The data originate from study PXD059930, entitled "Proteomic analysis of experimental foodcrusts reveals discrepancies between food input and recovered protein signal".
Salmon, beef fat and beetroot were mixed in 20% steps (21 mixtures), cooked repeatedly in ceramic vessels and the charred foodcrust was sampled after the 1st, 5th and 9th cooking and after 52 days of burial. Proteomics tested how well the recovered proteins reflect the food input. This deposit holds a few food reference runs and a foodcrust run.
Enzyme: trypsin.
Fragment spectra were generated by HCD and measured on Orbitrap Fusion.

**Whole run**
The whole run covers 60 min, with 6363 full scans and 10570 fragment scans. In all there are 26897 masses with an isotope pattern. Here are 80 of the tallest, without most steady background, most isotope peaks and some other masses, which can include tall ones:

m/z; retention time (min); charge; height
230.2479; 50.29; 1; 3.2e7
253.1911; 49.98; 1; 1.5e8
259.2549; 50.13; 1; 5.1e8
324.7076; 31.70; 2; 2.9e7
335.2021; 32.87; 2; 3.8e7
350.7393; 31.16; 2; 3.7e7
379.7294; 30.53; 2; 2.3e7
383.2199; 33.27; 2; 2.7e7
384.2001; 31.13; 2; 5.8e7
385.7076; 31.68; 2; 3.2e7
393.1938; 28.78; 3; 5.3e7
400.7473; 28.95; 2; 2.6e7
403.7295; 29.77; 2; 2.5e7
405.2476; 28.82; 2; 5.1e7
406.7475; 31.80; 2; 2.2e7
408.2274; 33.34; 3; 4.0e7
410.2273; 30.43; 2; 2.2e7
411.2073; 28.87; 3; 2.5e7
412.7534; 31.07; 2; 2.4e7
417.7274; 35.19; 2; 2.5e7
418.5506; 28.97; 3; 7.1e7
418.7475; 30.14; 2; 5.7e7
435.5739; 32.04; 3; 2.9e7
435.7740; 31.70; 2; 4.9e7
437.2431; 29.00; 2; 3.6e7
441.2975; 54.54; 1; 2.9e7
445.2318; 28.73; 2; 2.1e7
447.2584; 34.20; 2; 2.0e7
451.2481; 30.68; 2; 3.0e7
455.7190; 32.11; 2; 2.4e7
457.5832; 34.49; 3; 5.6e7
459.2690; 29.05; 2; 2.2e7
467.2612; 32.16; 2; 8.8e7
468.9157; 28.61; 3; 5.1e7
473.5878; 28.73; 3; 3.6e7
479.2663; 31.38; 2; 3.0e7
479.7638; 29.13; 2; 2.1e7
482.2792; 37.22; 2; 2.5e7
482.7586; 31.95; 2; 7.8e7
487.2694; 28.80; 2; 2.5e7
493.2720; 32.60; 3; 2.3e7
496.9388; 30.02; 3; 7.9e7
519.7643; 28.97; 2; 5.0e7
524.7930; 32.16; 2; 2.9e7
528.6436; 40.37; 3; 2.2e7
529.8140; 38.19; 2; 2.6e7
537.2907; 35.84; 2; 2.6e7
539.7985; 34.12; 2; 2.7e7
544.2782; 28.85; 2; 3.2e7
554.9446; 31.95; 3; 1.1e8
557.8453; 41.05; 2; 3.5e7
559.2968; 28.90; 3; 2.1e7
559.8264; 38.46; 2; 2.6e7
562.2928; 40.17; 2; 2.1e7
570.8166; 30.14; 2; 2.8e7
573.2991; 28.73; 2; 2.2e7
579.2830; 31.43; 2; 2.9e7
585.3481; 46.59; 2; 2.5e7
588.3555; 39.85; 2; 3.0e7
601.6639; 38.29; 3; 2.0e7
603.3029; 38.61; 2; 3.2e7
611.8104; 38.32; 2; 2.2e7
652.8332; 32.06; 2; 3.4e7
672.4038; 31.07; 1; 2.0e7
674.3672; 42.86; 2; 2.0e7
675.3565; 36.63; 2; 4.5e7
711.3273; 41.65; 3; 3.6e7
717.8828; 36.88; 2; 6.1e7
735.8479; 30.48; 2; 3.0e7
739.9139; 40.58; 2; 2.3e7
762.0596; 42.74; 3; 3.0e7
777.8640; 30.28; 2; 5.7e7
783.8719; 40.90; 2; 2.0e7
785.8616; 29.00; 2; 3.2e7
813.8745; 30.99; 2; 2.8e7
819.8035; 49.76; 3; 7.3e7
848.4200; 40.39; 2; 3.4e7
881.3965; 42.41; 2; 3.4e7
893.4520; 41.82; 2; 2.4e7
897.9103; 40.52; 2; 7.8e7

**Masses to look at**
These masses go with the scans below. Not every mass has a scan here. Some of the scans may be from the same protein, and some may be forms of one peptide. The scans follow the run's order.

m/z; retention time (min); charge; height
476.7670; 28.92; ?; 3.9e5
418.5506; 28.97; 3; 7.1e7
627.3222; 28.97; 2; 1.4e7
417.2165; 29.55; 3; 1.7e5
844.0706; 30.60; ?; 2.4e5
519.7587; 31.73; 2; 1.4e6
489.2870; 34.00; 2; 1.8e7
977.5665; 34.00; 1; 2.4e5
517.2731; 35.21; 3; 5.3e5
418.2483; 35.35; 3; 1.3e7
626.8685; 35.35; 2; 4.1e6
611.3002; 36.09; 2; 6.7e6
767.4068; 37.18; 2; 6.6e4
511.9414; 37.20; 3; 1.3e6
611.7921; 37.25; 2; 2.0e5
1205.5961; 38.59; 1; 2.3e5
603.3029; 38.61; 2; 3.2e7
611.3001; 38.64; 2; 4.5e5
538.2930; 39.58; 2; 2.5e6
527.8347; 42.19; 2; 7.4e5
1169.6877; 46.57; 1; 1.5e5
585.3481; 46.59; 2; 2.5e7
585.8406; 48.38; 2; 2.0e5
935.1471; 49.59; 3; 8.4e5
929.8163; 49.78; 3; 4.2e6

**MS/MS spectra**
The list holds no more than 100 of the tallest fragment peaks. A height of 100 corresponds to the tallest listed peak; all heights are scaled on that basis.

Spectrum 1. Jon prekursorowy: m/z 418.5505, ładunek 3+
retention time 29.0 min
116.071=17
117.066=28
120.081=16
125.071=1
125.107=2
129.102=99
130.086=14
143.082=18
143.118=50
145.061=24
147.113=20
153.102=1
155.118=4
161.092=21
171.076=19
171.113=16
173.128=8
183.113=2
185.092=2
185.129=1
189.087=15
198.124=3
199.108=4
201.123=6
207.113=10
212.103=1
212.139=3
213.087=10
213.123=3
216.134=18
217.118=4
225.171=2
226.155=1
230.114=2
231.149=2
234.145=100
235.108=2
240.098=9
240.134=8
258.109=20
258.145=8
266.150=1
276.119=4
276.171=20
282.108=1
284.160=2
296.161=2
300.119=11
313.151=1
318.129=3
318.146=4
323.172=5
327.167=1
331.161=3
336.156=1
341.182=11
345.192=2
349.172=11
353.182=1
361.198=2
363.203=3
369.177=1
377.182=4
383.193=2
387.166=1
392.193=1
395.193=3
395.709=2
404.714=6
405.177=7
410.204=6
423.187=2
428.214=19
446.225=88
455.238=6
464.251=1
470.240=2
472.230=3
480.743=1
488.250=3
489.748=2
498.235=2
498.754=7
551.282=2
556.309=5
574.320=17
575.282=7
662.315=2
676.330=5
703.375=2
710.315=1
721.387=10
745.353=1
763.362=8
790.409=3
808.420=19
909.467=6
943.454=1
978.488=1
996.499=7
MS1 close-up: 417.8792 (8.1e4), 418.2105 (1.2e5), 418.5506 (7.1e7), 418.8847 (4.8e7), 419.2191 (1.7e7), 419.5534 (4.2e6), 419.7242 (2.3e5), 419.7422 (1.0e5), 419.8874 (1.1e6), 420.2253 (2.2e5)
Candidates:
#1 SGLSTSFKPDSK - confident
From: rRNA N-glycosylase (BVRB_4g097610, A0A0J8E469)
Annotation: y1 at 147.113; y2 at 234.145; y3 at 349.172; y5 at 574.320; y6 at 721.387; y6++ at 361.198; y8 at 909.467; y8++ at 455.238; y9 at 996.499; y9++ at 498.754; b2 at 145.061; b3 at 258.145; b5 at 446.225; b8 at 808.420; b8++ at 404.714; y1-H2O at 129.102; y1-NH3 at 130.086; y2-H2O at 216.134; y2-NH3 at 217.118; y3-H2O at 331.161; y5-H2O at 556.309; y6-H2O at 703.375; y9-H2O at 978.488; y9-H2O++ at 489.748; b3-H2O at 240.134; b4-H2O at 327.167; b5-H2O at 428.214; b7-H2O at 662.315; b8-H2O at 790.409; b8-H2O++ at 395.709; a2 at 117.066; int(GL-CO) at 143.118; int(ST-CO) at 161.092; int(ST-H2O) at 171.076; int(GL) at 171.113; int(LS-CO) at 173.128; int(LS-H2O) at 183.113; int(PD-CO) at 185.092; int(ST) at 189.087; int(LS) at 201.123; int(SF-CO) at 207.113; int(PD) at 213.087; int(KP) at 226.155; int(SF) at 235.108; int(STS-H2O) at 258.109; int(STS) at 276.119; int(FK) at 276.171; int(PDS-H2O) at 282.108; int(PDS) at 300.119; int(TSF-H2O) at 318.146; int(TSF) at 336.156; int(KPD) at 341.182; int(SFK-H2O) at 345.192; int(SFK) at 363.203; int(STSF) at 423.187; int(TSFK) at 464.251; int(FKPD) at 488.250; immonium F at 120.081

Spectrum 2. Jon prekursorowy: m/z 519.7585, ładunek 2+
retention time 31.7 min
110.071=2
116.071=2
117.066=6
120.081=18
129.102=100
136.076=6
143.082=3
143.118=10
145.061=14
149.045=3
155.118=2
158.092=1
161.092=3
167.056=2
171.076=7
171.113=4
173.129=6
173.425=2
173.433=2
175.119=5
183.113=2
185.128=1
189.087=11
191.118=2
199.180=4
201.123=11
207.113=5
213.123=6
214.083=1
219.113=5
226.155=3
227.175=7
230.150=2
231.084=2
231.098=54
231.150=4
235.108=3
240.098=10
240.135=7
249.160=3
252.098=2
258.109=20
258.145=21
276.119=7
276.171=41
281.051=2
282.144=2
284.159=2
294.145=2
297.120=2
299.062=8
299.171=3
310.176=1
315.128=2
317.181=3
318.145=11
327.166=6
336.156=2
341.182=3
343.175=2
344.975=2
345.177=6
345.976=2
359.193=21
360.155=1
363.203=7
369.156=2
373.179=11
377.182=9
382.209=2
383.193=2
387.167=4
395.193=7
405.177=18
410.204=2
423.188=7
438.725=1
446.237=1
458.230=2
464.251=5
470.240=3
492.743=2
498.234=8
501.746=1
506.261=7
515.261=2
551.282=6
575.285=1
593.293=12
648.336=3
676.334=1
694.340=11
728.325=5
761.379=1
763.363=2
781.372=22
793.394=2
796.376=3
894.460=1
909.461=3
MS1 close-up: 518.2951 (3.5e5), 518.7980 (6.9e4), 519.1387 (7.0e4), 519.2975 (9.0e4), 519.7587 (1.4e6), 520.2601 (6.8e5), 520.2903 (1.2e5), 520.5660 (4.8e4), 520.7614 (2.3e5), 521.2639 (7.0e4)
Compared with scan 1, the neutral mass is about 215.13 Da lighter. The peaks in common include scan 1's b2 and b3. Moved by the same mass: that scan's y5 to 359.193 (y3 here), y6 to 506.261 (y4 here), y8 to 694.340 (y6 here), y9 to 781.372 (y7 here).
Candidates:
#1 SGLSTSFKPD - confident
From: rRNA N-glycosylase (BVRB_4g097610, A0A0J8E469)
Annotation: y2 at 231.098; y3 at 359.193; y4 at 506.261; y5 at 593.293; y6 at 694.340; y7 at 781.372; y8 at 894.460; b2 at 145.061; b3 at 258.145; b4 at 345.177; y3-H2O at 341.182; y5-H2O at 575.285; y6-H2O at 676.334; y7-H2O at 763.363; y8-H2O++ at 438.725; b3-H2O at 240.135; b4-H2O at 327.166; a2 at 117.066; a3 at 230.150; a4 at 317.181; int(STS-H2O) at 258.109; int(STS) at 276.119; int(TSF-H2O) at 318.145; int(TSF) at 336.156; int(SFK) at 363.203; int(STSF) at 423.188; int(TSFK) at 464.251; immonium F at 120.081

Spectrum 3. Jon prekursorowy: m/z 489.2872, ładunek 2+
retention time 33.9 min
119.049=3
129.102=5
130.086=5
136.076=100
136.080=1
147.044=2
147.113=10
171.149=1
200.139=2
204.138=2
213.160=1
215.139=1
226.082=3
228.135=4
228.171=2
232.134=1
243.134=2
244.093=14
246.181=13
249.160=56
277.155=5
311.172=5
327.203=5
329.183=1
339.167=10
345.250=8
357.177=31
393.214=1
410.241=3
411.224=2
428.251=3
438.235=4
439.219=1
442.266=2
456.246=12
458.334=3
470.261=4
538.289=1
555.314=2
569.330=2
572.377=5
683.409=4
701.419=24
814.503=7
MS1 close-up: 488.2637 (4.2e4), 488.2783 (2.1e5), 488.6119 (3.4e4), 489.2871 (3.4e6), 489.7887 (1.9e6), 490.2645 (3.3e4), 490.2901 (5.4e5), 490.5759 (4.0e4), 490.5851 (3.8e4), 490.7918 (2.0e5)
Candidates:
#1 YIENLVVK - confident
From: rRNA N-glycosylase (BVRB_4g097610, A0A0J8E469)
Annotation: y1 at 147.113; y2 at 246.181; y3 at 345.250; y4 at 458.334; y5 at 572.377; y6 at 701.419; y7 at 814.503; b2 at 277.155; y1-H2O at 129.102; y1-NH3 at 130.086; y2-H2O at 228.171; y6-H2O at 683.409; a2 at 249.160; int(NL-CO) at 200.139; int(LV) at 213.160; int(IE-CO) at 215.139; int(EN-H2O) at 226.082; int(NL) at 228.135; int(IE) at 243.134; int(EN) at 244.093; int(NLV) at 327.203; int(IEN-H2O) at 339.167; int(IEN) at 357.177; int(ENLV) at 456.246; int(IENL) at 470.261; immonium Y at 136.076

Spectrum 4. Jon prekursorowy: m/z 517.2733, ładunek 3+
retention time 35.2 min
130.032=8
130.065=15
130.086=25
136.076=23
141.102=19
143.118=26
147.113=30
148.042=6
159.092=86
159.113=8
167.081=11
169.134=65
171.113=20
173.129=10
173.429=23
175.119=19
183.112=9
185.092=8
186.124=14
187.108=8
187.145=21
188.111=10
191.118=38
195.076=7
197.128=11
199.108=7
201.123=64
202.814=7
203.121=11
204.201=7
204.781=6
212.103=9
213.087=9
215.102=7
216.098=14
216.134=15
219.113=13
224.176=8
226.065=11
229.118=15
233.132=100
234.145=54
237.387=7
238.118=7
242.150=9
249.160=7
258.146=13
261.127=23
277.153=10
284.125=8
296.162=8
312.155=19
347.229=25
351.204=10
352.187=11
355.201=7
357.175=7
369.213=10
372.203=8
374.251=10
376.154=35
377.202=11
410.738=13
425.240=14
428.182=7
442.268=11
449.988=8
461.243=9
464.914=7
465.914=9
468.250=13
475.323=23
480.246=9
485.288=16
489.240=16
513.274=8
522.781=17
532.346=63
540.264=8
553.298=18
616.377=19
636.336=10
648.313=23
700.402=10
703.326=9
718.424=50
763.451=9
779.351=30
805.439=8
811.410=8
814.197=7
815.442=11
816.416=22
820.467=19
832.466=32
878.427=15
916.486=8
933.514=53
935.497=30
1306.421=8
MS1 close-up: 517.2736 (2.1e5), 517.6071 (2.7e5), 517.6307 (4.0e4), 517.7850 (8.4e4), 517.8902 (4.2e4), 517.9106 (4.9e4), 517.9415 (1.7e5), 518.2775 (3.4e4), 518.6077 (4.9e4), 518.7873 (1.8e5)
Candidates:
#1 M[+15.9949]IDLQTNWGKISK - confident
From: rRNA N-glycosylase (BVRB_4g097610, A0A0J8E469)
Annotation: y1 at 147.113; y2 at 234.145; y3 at 347.229; y4 at 475.323; y5 at 532.346; y6 at 718.424; y7 at 832.466; y8 at 933.514; b2 at 261.127; b3 at 376.154; b4 at 489.240; y1-NH3 at 130.086; y2-H2O at 216.134; y6-NH3++ at 351.204; y7-NH3 at 815.442; y8-NH3 at 916.486; y9-NH3++ at 522.781; y11-H2O++ at 636.336; b2-CH4SO at 197.128; b3-CH4SO at 312.155; b4-CH4SO at 425.240; b5-CH4SO at 553.298; a2 at 233.132; a4 at 461.243; int(DLQ) at 357.175; int(WGK) at 372.203; int(WGKI) at 485.288; immonium W at 159.092

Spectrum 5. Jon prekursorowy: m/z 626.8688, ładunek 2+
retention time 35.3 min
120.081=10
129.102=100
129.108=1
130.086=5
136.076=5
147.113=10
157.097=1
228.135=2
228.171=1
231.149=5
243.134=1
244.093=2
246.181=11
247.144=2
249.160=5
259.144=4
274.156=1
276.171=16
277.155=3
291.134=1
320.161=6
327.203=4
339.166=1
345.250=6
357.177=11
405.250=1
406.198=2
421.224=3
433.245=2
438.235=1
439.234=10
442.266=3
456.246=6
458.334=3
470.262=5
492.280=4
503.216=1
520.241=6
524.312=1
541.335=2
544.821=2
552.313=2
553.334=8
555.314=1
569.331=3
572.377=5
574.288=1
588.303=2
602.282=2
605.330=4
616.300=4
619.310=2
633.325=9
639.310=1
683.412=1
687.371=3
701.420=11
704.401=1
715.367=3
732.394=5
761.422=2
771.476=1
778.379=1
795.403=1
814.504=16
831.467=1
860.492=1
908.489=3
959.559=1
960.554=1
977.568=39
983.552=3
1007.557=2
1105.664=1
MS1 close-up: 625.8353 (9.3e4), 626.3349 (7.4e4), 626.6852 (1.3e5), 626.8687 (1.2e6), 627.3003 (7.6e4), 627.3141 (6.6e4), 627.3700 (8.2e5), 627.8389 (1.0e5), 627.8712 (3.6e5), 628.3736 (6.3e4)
Relative to scan 3, the neutral mass is about 275.16 Da heavier. Recurring here: scan 3's y1, y2, y3, y4, y5, y6 and y7. Shifted by that mass: scan 3's b2 to 552.313 (b4 here).
Candidates:
#1 FKYIENLVVK - confident
From: rRNA N-glycosylase (BVRB_4g097610, A0A0J8E469)
Annotation: y1 at 147.113; y2 at 246.181; y3 at 345.250; y4 at 458.334; y5 at 572.377; y6 at 701.420; y7 at 814.504; y8 at 977.568; y9 at 1105.664; y9++ at 553.334; b2 at 276.171; b3 at 439.234; b4 at 552.313; b6 at 795.403; b7 at 908.489; b8 at 1007.557; y1-H2O at 129.102; y1-NH3 at 130.086; y2-H2O at 228.171; y6-H2O at 683.412; y8-H2O at 959.559; b2-NH3 at 259.144; b3-H2O at 421.224; b6-NH3 at 778.379; int(NL) at 228.135; int(IE) at 243.134; int(EN) at 244.093; int(YI-CO) at 249.160; int(YI) at 277.155; int(NLV) at 327.203; int(IEN-H2O) at 339.166; int(IEN) at 357.177; int(KYI) at 405.250; int(YIE) at 406.198; int(ENLV) at 456.246; int(IENL) at 470.262; int(YIEN) at 520.241; immonium F at 120.081; immonium Y at 136.076; y8-H2O isotope at 960.554

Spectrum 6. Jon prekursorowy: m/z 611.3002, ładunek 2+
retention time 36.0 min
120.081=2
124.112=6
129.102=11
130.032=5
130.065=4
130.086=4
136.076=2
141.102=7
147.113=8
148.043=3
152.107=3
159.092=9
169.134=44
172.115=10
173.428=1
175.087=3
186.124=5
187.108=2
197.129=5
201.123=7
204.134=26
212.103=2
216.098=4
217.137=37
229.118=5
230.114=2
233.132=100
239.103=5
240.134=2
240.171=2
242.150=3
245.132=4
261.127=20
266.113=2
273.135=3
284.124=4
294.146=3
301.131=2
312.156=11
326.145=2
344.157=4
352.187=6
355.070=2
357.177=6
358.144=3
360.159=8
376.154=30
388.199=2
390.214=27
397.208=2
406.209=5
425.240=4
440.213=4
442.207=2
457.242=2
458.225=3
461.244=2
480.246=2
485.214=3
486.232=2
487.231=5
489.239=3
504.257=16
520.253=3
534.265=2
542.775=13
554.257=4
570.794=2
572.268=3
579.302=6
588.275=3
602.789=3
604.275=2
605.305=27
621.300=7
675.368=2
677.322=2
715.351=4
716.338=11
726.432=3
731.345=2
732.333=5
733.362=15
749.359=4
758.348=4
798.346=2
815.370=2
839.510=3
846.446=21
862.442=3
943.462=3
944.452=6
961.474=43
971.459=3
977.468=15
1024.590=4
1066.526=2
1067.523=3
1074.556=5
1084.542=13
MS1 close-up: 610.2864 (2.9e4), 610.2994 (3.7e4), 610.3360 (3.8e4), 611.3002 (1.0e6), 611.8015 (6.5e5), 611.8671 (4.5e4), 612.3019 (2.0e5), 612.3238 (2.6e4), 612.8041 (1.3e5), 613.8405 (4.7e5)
Compared with scan 4, this peptide measures about 328.21 Da lighter. Recurring here: that scan's b2, b3, b4 and y1. Moved by the same mass: that scan's y5 to 204.134 (y2 here), y6 to 390.214 (y3 here), y7 to 504.257 (y4 here), y8 to 605.305 (y5 here).
Candidates:
#1 M[+15.9949]IDLQTNWGK - confident
From: rRNA N-glycosylase (BVRB_4g097610, A0A0J8E469)
Annotation: y1 at 147.113; y2 at 204.134; y3 at 390.214; y4 at 504.257; y5 at 605.305; y6 at 733.362; y7 at 846.446; y8 at 961.474; y9 at 1074.556; b2 at 261.127; b3 at 376.154; b4 at 489.239; y1-H2O at 129.102; y1-NH3 at 130.086; y2-H2O at 186.124; y2-NH3 at 187.108; y4-NH3 at 487.231; y5-NH3 at 588.275; y6-H2O at 715.351; y6-NH3 at 716.338; y8-H2O at 943.462; y8-NH3 at 944.452; b2-CH4SO at 197.129; b3-CH4SO at 312.156; b3-H2O at 358.144; b4-CH4SO at 425.240; a2 at 233.132; a4 at 461.244; precursor-CH4SO++ at 579.302; precursor-NH3++ at 602.789; int(ID-CO) at 201.123; int(QT-H2O) at 212.103; int(TN) at 216.098; int(ID) at 229.118; int(QT) at 230.114; int(LQ) at 242.150; int(NW-CO) at 273.135; int(NW) at 301.131; int(QTN-H2O) at 326.145; int(QTN) at 344.157; int(DLQ) at 357.177; int(LQTN) at 457.242; int(DLQT) at 458.225; immonium W at 159.092

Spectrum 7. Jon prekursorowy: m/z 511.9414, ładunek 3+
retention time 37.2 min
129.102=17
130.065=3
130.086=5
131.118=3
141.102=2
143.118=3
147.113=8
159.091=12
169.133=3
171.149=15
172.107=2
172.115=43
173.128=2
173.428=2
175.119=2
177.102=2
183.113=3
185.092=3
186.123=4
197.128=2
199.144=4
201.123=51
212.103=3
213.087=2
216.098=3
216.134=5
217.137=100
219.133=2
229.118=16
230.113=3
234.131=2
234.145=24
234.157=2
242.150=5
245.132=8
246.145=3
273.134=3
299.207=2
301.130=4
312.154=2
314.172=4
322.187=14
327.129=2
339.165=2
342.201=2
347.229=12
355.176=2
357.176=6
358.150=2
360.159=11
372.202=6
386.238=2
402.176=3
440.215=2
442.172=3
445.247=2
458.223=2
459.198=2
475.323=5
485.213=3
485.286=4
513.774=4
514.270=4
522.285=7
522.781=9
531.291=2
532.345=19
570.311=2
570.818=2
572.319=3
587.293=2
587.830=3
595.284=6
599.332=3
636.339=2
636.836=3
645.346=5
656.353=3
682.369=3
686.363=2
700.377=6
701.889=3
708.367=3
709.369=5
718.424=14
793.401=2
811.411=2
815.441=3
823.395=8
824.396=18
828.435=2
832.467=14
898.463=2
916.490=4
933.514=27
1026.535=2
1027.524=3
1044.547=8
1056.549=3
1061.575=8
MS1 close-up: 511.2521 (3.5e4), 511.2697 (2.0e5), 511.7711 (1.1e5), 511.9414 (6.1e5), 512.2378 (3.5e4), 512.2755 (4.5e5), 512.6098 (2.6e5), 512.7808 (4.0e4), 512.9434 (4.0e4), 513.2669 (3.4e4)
Against scan 4, the neutral mass is about 16.00 Da lighter. The peaks in common include that scan's y1, y2, y3, y4, y5, y6, y7 and y8. Shifted by that mass: scan 4's b2 to 245.132, b3 to 360.159.
Candidates:
#1 MIDLQTNWGKISK - confident
From: rRNA N-glycosylase (BVRB_4g097610, A0A0J8E469)
Annotation: y1 at 147.113; y2 at 234.145; y3 at 347.229; y4 at 475.323; y5 at 532.345; y6 at 718.424; y7 at 832.467; y8 at 933.514; y9 at 1061.575; y9++ at 531.291; y10++ at 587.830; y11++ at 645.346; y12++ at 701.889; b2 at 245.132; b3 at 360.159; y1-H2O at 129.102; y1-NH3 at 130.086; y2-H2O at 216.134; y7-NH3 at 815.441; y8-NH3 at 916.490; y9-NH3 at 1044.547; y9-H2O++ at 522.285; y9-NH3++ at 522.781; y11-H2O++ at 636.339; y11-NH3++ at 636.836; a2 at 217.137; int(IS-CO) at 173.128; int(IS-H2O) at 183.113; int(GK) at 186.123; int(IS) at 201.123; int(QT-H2O) at 212.103; int(TN) at 216.098; int(ID) at 229.118; int(QT) at 230.113; int(LQ) at 242.150; int(NW-CO) at 273.134; int(GKI) at 299.207; int(NW) at 301.130; int(IDL) at 342.201; int(DLQ) at 357.176; int(NWG) at 358.150; int(WGK) at 372.202; int(GKIS) at 386.238; int(TNW) at 402.176; int(DLQT) at 458.223; int(TNWG) at 459.198; int(WGKI) at 485.286; immonium W at 159.091

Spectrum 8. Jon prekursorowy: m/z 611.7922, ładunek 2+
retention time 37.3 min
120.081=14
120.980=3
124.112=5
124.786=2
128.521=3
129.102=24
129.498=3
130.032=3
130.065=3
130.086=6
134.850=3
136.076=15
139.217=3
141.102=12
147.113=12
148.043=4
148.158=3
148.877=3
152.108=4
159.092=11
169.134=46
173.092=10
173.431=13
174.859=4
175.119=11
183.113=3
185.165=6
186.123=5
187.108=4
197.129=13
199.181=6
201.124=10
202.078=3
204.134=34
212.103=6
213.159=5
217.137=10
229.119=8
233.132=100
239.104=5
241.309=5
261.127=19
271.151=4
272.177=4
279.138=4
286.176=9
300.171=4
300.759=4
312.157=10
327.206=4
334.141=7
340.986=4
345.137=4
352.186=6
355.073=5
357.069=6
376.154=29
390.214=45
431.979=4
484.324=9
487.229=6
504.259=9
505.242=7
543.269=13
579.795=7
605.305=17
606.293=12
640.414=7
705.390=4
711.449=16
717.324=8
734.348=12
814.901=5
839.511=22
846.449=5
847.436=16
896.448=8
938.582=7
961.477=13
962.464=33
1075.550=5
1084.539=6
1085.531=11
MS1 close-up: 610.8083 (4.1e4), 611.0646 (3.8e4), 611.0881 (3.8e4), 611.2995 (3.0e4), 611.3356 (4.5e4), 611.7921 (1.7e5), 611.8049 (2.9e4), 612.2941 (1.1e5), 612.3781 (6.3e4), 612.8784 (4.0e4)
Relative to scan 6, this peptide measures about 0.98 Da heavier. Shared peaks include scan 6's b2, b3, y1, y2 and y3. Shifted by that mass: scan 6's y4 to 505.242, y5 to 606.293, y6 to 734.348, y7 to 847.436, y8 to 962.464.
Candidates:
#1 M[+15.9949]IDLQTN[+0.9840]WGK - probable
#2 M[+15.9949]IDLQ[+0.9840]TNWGK - unlikely
From: rRNA N-glycosylase (BVRB_4g097610, A0A0J8E469)
Annotation (top candidate): y1 at 147.113; y2 at 204.134; y3 at 390.214; y4 at 505.242; y5 at 606.293; y6 at 734.348; y7 at 847.436; y8 at 962.464; y9 at 1075.550; b2 at 261.127; b3 at 376.154; y1-H2O at 129.102; y1-NH3 at 130.086; y2-H2O at 186.123; y2-NH3 at 187.108; y4-H2O at 487.229; y6-NH3 at 717.324; b2-CH4SO at 197.129; b3-CH4SO at 312.157; a2 at 233.132; precursor-CH4SO++ at 579.795; int(ID-CO) at 201.124; int(ID) at 229.119; immonium W at 159.092

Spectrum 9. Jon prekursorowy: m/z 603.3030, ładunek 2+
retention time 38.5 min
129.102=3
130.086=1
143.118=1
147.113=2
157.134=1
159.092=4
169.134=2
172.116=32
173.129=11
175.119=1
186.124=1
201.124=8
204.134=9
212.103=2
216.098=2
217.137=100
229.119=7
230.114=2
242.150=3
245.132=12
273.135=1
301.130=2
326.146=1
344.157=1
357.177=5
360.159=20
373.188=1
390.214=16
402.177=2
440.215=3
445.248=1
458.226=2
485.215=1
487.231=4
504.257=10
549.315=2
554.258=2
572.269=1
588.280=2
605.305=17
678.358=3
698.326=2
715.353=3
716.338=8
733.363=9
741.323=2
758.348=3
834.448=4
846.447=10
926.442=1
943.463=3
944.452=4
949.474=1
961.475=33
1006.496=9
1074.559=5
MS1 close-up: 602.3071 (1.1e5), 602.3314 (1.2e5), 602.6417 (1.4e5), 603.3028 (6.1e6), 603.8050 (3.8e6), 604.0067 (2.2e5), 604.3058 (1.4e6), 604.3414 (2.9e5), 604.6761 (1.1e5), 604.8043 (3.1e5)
Against scan 6, the neutral mass is about 15.99 Da lighter. Recurring here: scan 6's y2, y3, y4, y5, y6, y7, y8 and y9. Moved by the same mass: scan 6's b2 to 245.132, b3 to 360.159.
Candidates:
#1 MIDLQTNWGK - confident
From: rRNA N-glycosylase (BVRB_4g097610, A0A0J8E469)
Annotation: y1 at 147.113; y2 at 204.134; y3 at 390.214; y4 at 504.257; y5 at 605.305; y6 at 733.363; y7 at 846.447; y8 at 961.475; y9 at 1074.559; b2 at 245.132; b3 at 360.159; y1-H2O at 129.102; y1-NH3 at 130.086; y2-H2O at 186.124; y3-NH3 at 373.188; y4-NH3 at 487.231; y5-NH3 at 588.280; y6-H2O at 715.353; y6-NH3 at 716.338; y8-H2O at 943.463; y8-NH3 at 944.452; a2 at 217.137; int(ID-CO) at 201.124; int(QT-H2O) at 212.103; int(TN) at 216.098; int(ID) at 229.119; int(QT) at 230.114; int(LQ) at 242.150; int(NW-CO) at 273.135; int(NW) at 301.130; int(QTN-H2O) at 326.146; int(QTN) at 344.157; int(DLQ) at 357.177; int(TNW) at 402.177; int(DLQT) at 458.226; immonium W at 159.092

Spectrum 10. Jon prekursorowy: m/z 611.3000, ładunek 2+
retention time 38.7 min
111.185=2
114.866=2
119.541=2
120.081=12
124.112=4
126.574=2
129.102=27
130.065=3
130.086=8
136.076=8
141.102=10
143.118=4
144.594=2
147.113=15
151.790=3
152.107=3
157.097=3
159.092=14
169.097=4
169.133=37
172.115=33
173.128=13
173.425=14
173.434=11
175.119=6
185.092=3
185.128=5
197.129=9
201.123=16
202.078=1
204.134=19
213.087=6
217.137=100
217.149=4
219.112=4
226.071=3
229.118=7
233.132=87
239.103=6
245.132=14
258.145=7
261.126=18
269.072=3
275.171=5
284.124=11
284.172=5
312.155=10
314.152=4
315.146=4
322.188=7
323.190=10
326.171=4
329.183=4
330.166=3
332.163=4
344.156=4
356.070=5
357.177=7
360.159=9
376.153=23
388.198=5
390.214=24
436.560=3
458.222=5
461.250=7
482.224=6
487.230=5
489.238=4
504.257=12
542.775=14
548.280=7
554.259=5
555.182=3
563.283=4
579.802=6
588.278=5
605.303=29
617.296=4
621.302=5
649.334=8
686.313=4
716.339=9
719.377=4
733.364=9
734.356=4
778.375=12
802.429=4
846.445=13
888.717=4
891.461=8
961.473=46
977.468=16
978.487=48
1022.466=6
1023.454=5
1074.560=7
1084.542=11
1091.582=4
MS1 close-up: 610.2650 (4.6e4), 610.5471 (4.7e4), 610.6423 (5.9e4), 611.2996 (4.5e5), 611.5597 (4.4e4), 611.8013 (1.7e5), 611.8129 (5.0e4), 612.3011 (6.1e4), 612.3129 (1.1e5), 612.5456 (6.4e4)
The same precursor as scan 6, but 3 min later. The peaks in common include scan 6's y2, y3, y4, y5, y6, y7, y8 and y9.
Candidates:
#1 M[+15.9949]IDLQTNWGK - confident
From: rRNA N-glycosylase (BVRB_4g097610, A0A0J8E469)
Annotation: y1 at 147.113; y2 at 204.134; y3 at 390.214; y4 at 504.257; y5 at 605.303; y6 at 733.364; y7 at 846.445; y8 at 961.473; y9 at 1074.560; b2 at 261.126; b3 at 376.153; b4 at 489.238; b5 at 617.296; y1-H2O at 129.102; y1-NH3 at 130.086; y4-NH3 at 487.230; y5-NH3 at 588.278; y6-NH3 at 716.339; b2-CH4SO at 197.129; b3-CH4SO at 312.155; a2 at 233.132; int(QTN) at 344.156; int(DLQ) at 357.177; int(DLQT) at 458.222; immonium W at 159.092

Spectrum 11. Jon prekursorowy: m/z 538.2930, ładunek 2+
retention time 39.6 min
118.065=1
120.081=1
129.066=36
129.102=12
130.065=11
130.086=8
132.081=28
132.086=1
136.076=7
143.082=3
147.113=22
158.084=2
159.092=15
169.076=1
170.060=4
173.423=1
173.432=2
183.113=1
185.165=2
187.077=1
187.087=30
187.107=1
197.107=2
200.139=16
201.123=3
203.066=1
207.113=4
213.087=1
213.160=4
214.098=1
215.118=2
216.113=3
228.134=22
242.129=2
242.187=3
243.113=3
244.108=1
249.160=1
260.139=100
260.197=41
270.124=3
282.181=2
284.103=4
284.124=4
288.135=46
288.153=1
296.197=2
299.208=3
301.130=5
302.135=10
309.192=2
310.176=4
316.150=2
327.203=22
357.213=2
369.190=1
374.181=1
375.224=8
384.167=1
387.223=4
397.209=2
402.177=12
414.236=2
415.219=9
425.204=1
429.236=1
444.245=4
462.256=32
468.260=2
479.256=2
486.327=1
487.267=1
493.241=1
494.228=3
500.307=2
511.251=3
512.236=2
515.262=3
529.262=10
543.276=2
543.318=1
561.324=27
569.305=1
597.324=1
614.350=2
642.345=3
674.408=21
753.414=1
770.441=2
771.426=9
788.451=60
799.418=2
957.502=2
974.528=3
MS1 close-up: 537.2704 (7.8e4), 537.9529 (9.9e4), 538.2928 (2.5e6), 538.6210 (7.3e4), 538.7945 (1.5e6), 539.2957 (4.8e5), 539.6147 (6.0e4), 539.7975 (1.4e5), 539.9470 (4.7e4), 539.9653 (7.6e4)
Candidates:
#1 TWNLVSDIK - confident
From: rRNA N-glycosylase (BVRB_4g097610, A0A0J8E469)
Annotation: y1 at 147.113; y2 at 260.197; y3 at 375.224; y4 at 462.256; y5 at 561.324; y6 at 674.408; y7 at 788.451; y8 at 974.528; b2 at 288.135; b3 at 402.177; b4 at 515.262; y1-H2O at 129.102; y1-NH3 at 130.086; y2-H2O at 242.187; y3-H2O at 357.213; y4-H2O at 444.245; y5-H2O at 543.318; y7-H2O at 770.441; y7-NH3 at 771.426; y8-NH3 at 957.502; y8-NH3++ at 479.256; b2-H2O at 270.124; b3-H2O at 384.167; a2 at 260.139; a3 at 374.181; a4 at 487.267; int(LV-CO) at 185.165; int(VS) at 187.107; int(NL-CO) at 200.139; int(SD) at 203.066; int(LV) at 213.160; int(NL) at 228.134; int(VSD-H2O) at 284.124; int(WN) at 301.130; int(VSD) at 302.135; int(SDI) at 316.150; int(NLV) at 327.203; int(NLVS) at 414.236; int(LVSD) at 415.219; immonium W at 159.092

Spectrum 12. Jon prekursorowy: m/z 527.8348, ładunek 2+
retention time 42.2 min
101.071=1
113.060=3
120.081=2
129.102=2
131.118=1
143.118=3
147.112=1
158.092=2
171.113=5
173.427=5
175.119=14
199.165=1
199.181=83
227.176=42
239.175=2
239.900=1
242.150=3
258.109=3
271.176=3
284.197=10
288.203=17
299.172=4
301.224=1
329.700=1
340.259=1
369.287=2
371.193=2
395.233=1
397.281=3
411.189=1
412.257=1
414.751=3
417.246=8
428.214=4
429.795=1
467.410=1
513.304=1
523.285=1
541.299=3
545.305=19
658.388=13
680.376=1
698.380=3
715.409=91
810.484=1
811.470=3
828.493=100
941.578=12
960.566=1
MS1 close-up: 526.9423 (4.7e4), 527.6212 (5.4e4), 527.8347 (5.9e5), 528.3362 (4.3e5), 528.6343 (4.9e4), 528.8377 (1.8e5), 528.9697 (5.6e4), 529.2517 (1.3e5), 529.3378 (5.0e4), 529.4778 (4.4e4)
Candidates:
#1 LLLGLQELR - confident
From: rRNA N-glycosylase (BVRB_4g097610, A0A0J8E469)
Annotation: y1 at 175.119; y2 at 288.203; y3 at 417.246; y4 at 545.305; y5 at 658.388; y5++ at 329.700; y6 at 715.409; y7 at 828.493; y7++ at 414.751; y8 at 941.578; b2 at 227.176; b3 at 340.259; b4 at 397.281; y1-NH3 at 158.092; y2-NH3 at 271.176; y6-NH3 at 698.380; y7-H2O at 810.484; y7-NH3 at 811.470; a2 at 199.181; a4 at 369.287; int(LG-CO) at 143.118; int(LG) at 171.113; int(LQ) at 242.150; int(QE) at 258.109; int(LLG) at 284.197; int(GLQ) at 299.172; int(LQE) at 371.193; int(LGLQ) at 412.257; int(GLQE) at 428.214; immonium Q at 101.071

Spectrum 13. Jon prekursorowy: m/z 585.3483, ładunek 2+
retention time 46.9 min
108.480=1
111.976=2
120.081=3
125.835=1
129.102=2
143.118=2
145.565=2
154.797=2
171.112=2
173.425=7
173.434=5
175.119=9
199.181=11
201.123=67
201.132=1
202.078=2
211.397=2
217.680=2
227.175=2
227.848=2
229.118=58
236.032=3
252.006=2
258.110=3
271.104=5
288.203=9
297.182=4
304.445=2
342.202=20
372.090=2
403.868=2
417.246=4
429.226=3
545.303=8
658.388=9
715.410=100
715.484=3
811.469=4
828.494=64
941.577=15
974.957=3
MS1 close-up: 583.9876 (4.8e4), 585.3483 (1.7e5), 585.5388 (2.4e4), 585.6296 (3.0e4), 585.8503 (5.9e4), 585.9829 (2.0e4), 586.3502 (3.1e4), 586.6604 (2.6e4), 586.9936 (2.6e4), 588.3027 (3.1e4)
Relative to scan 12, the neutral mass is about 115.03 Da heavier. The peaks in common include scan 12's y1, y2, y3, y4, y5, y6, y7 and y8. Moved by the same mass: scan 12's b2 to 342.202 (b3 here).
Candidates:
#1 DLLLGLQELR - confident
From: rRNA N-glycosylase (BVRB_4g097610, A0A0J8E469)
Annotation: y1 at 175.119; y2 at 288.203; y3 at 417.246; y4 at 545.303; y5 at 658.388; y6 at 715.410; y7 at 828.494; y8 at 941.577; b2 at 229.118; b3 at 342.202; y7-NH3 at 811.469; a2 at 201.123; int(LG-CO) at 143.118; int(LG) at 171.112; int(LL-CO) at 199.181; int(LL) at 227.175; int(QE) at 258.110

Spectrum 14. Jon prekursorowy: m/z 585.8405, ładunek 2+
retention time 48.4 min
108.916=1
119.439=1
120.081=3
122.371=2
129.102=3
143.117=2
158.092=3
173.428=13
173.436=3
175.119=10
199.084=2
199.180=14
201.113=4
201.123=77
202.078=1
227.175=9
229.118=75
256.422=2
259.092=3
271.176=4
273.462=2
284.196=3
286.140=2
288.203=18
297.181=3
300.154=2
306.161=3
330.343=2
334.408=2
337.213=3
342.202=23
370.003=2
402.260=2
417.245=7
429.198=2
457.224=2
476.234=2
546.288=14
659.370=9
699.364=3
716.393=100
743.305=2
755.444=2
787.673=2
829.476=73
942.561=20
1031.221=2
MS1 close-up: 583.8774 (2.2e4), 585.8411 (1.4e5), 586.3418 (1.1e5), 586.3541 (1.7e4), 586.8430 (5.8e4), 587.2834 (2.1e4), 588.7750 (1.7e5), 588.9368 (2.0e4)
Compared with scan 13, the neutral mass is about 0.98 Da heavier. Recurring here: scan 13's b2, b3, y1, y2 and y3. Shifted by that mass: that scan's y4 to 546.288, y5 to 659.370, y6 to 716.393, y7 to 829.476, y8 to 942.561.
Candidates:
#1 DLLLGLQ[+0.9840]ELR - confident
From: rRNA N-glycosylase (BVRB_4g097610, A0A0J8E469)
Annotation: y1 at 175.119; y2 at 288.203; y3 at 417.245; y4 at 546.288; y5 at 659.370; y6 at 716.393; y7 at 829.476; y8 at 942.561; b2 at 229.118; b3 at 342.202; y1-NH3 at 158.092; y2-NH3 at 271.176; y6-NH3 at 699.364; a2 at 201.123; int(LL-CO) at 199.180; int(LL) at 227.175; int(Q[+0.9840]E) at 259.092; int(LLG) at 284.196; int(GLQ[+0.9840]) at 300.154; int(GLQ[+0.9840]E) at 429.198

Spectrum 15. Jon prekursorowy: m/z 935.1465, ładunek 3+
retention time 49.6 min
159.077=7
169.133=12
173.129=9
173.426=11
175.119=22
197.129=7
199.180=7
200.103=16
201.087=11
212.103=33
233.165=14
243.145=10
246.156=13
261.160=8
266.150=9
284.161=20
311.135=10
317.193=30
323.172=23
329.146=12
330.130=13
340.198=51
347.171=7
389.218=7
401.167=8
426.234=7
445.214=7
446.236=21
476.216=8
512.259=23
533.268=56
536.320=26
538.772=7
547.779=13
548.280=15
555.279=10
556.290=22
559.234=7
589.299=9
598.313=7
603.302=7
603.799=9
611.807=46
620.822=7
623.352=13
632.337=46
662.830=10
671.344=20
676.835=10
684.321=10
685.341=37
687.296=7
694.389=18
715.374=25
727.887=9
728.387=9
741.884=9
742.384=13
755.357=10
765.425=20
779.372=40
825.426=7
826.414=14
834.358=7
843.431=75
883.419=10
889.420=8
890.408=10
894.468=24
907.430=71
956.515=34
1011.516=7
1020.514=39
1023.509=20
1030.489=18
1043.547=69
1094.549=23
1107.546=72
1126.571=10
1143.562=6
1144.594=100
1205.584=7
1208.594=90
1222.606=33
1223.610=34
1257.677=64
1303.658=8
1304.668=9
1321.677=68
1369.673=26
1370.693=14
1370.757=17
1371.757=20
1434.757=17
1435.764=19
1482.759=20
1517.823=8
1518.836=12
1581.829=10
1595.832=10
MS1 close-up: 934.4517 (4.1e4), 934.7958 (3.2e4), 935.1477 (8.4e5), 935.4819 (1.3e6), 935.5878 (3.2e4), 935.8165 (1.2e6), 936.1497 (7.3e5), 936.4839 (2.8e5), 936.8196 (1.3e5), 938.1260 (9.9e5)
Candidates:
#1 PNKPVSAAEEAQFILTSIQM[+15.9949]VSEAAR - confident
From: rRNA N-glycosylase (BVRB_4g097610, A0A0J8E469)
Annotation: y1 at 175.119; y2 at 246.156; y3 at 317.193; y4 at 446.236; y5 at 533.268; y6 at 632.337; y7 at 779.372; y8 at 907.430; y9 at 1020.514; y10 at 1107.546; y11 at 1208.594; y12 at 1321.677; y13 at 1434.757; y14 at 1581.829; b2 at 212.103; b3 at 340.198; b5 at 536.320; b6 at 623.352; b7 at 694.389; b8 at 765.425; b9 at 894.468; b10 at 1023.509; b10++ at 512.259; b11 at 1094.549; b11++ at 547.779; b12 at 1222.606; b12++ at 611.807; b13 at 1369.673; b13++ at 685.341; b14 at 1482.759; b14++ at 741.884; b15 at 1595.832; y7-CH4SO at 715.374; y8-CH4SO at 843.431; y8-H2O at 889.420; y8-NH3 at 890.408; y8-H2O++ at 445.214; y9-CH4SO at 956.515; y10-CH4SO at 1043.547; y11-CH4SO at 1144.594; y12-CH4SO at 1257.677; y12-H2O at 1303.658; y13-CH4SO at 1370.757; y14-CH4SO at 1517.823; y23-H2O++ at 1223.610; b3-NH3 at 323.172; b11-H2O++ at 538.772; b12-NH3 at 1205.584; int(SA) at 159.077; int(PV-CO) at 169.133; int(PV) at 197.129; int(AQ) at 200.103; int(AE) at 201.087; int(FI-CO) at 233.165; int(NK) at 243.145; int(FI) at 261.160; int(PVS-H2O) at 266.150; int(PVS) at 284.161; int(EAQ-H2O) at 311.135; int(EAQ) at 329.146; int(AEE) at 330.130; int(AQF) at 347.171; int(QFI) at 389.218; int(AAEE) at 401.167; int(PVSAA) at 426.234; int(EAQF) at 476.216; int(PVSAAE) at 555.279; b11++ isotope at 548.280; b14++ isotope at 742.384; y12-H2O isotope at 1304.668; y13-CH4SO isotope at 1371.757; y13 isotope at 1435.764; y14-CH4SO isotope at 1518.836

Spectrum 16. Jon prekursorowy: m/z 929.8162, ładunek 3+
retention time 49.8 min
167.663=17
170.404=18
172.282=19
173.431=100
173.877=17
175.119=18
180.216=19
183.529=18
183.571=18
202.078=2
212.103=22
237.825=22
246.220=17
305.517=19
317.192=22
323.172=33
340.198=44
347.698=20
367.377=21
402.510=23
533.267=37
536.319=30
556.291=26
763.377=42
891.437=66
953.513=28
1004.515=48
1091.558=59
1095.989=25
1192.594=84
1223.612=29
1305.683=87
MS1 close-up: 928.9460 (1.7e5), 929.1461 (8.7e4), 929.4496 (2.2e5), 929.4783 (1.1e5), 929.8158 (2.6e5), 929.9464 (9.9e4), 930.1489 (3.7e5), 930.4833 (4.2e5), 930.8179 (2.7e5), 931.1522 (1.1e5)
Compared with scan 15, the neutral mass is about 15.99 Da lighter. Recurring here: scan 15's b2, b3, b5, y1, y3 and y5. Shifted by that mass: that scan's y7 to 763.377, y8 to 891.437, y9 to 1004.515, y10 to 1091.558, y11 to 1192.594.
Candidates:
#1 PNKPVSAAEEAQFILTSIQMVSEAAR - confident
From: rRNA N-glycosylase (BVRB_4g097610, A0A0J8E469)
Annotation: y1 at 175.119; y3 at 317.192; y5 at 533.267; y7 at 763.377; y8 at 891.437; y9 at 1004.515; y10 at 1091.558; y11 at 1192.594; y12 at 1305.683; b2 at 212.103; b3 at 340.198; b5 at 536.319; b7++ at 347.698; b3-NH3 at 323.172

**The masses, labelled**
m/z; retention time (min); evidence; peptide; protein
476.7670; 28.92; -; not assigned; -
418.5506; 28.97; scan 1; SGLSTSFKPDSK; rRNA N-glycosylase (A0A0J8E469)
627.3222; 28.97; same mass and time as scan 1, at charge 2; SGLSTSFKPDSK; rRNA N-glycosylase (A0A0J8E469)
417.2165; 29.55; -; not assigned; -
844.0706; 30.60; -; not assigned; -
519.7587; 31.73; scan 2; SGLSTSFKPD; rRNA N-glycosylase (A0A0J8E469)
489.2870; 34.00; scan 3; YIENLVVK; rRNA N-glycosylase (A0A0J8E469)
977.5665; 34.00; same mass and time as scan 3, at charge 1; YIENLVVK; rRNA N-glycosylase (A0A0J8E469)
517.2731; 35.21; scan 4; M[+15.9949]IDLQTNWGKISK; rRNA N-glycosylase (A0A0J8E469)
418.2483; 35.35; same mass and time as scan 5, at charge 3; FKYIENLVVK; rRNA N-glycosylase (A0A0J8E469)
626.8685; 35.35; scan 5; FKYIENLVVK; rRNA N-glycosylase (A0A0J8E469)
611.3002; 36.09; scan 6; M[+15.9949]IDLQTNWGK; rRNA N-glycosylase (A0A0J8E469)
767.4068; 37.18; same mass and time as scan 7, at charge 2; MIDLQTNWGKISK; rRNA N-glycosylase (A0A0J8E469)
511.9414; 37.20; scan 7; MIDLQTNWGKISK; rRNA N-glycosylase (A0A0J8E469)
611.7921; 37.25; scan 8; M[+15.9949]IDLQTN[+0.9840]WGK (site uncertain); rRNA N-glycosylase (A0A0J8E469)
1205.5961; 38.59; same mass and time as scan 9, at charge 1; MIDLQTNWGK; rRNA N-glycosylase (A0A0J8E469)
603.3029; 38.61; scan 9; MIDLQTNWGK; rRNA N-glycosylase (A0A0J8E469)
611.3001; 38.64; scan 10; M[+15.9949]IDLQTNWGK; rRNA N-glycosylase (A0A0J8E469)
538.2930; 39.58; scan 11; TWNLVSDIK; rRNA N-glycosylase (A0A0J8E469)
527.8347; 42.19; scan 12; LLLGLQELR; rRNA N-glycosylase (A0A0J8E469)
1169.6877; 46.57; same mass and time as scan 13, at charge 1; DLLLGLQELR; rRNA N-glycosylase (A0A0J8E469)
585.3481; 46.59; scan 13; DLLLGLQELR; rRNA N-glycosylase (A0A0J8E469)
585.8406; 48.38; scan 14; DLLLGLQ[+0.9840]ELR; rRNA N-glycosylase (A0A0J8E469)
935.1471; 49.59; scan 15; PNKPVSAAEEAQFILTSIQM[+15.9949]VSEAAR; rRNA N-glycosylase (A0A0J8E469)
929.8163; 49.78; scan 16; PNKPVSAAEEAQFILTSIQMVSEAAR; rRNA N-glycosylase (A0A0J8E469)

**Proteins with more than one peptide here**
- Scans 1, 2, 3, 4, 5, 6, 7, 8, 9, 10, 11, 12, 13, 14, 15 and 16: 10 peptides of rRNA N-glycosylase (BVRB_4g097610, A0A0J8E469). These scans cover residues 164-173, 182-242 and 268-276 of its 325 residues.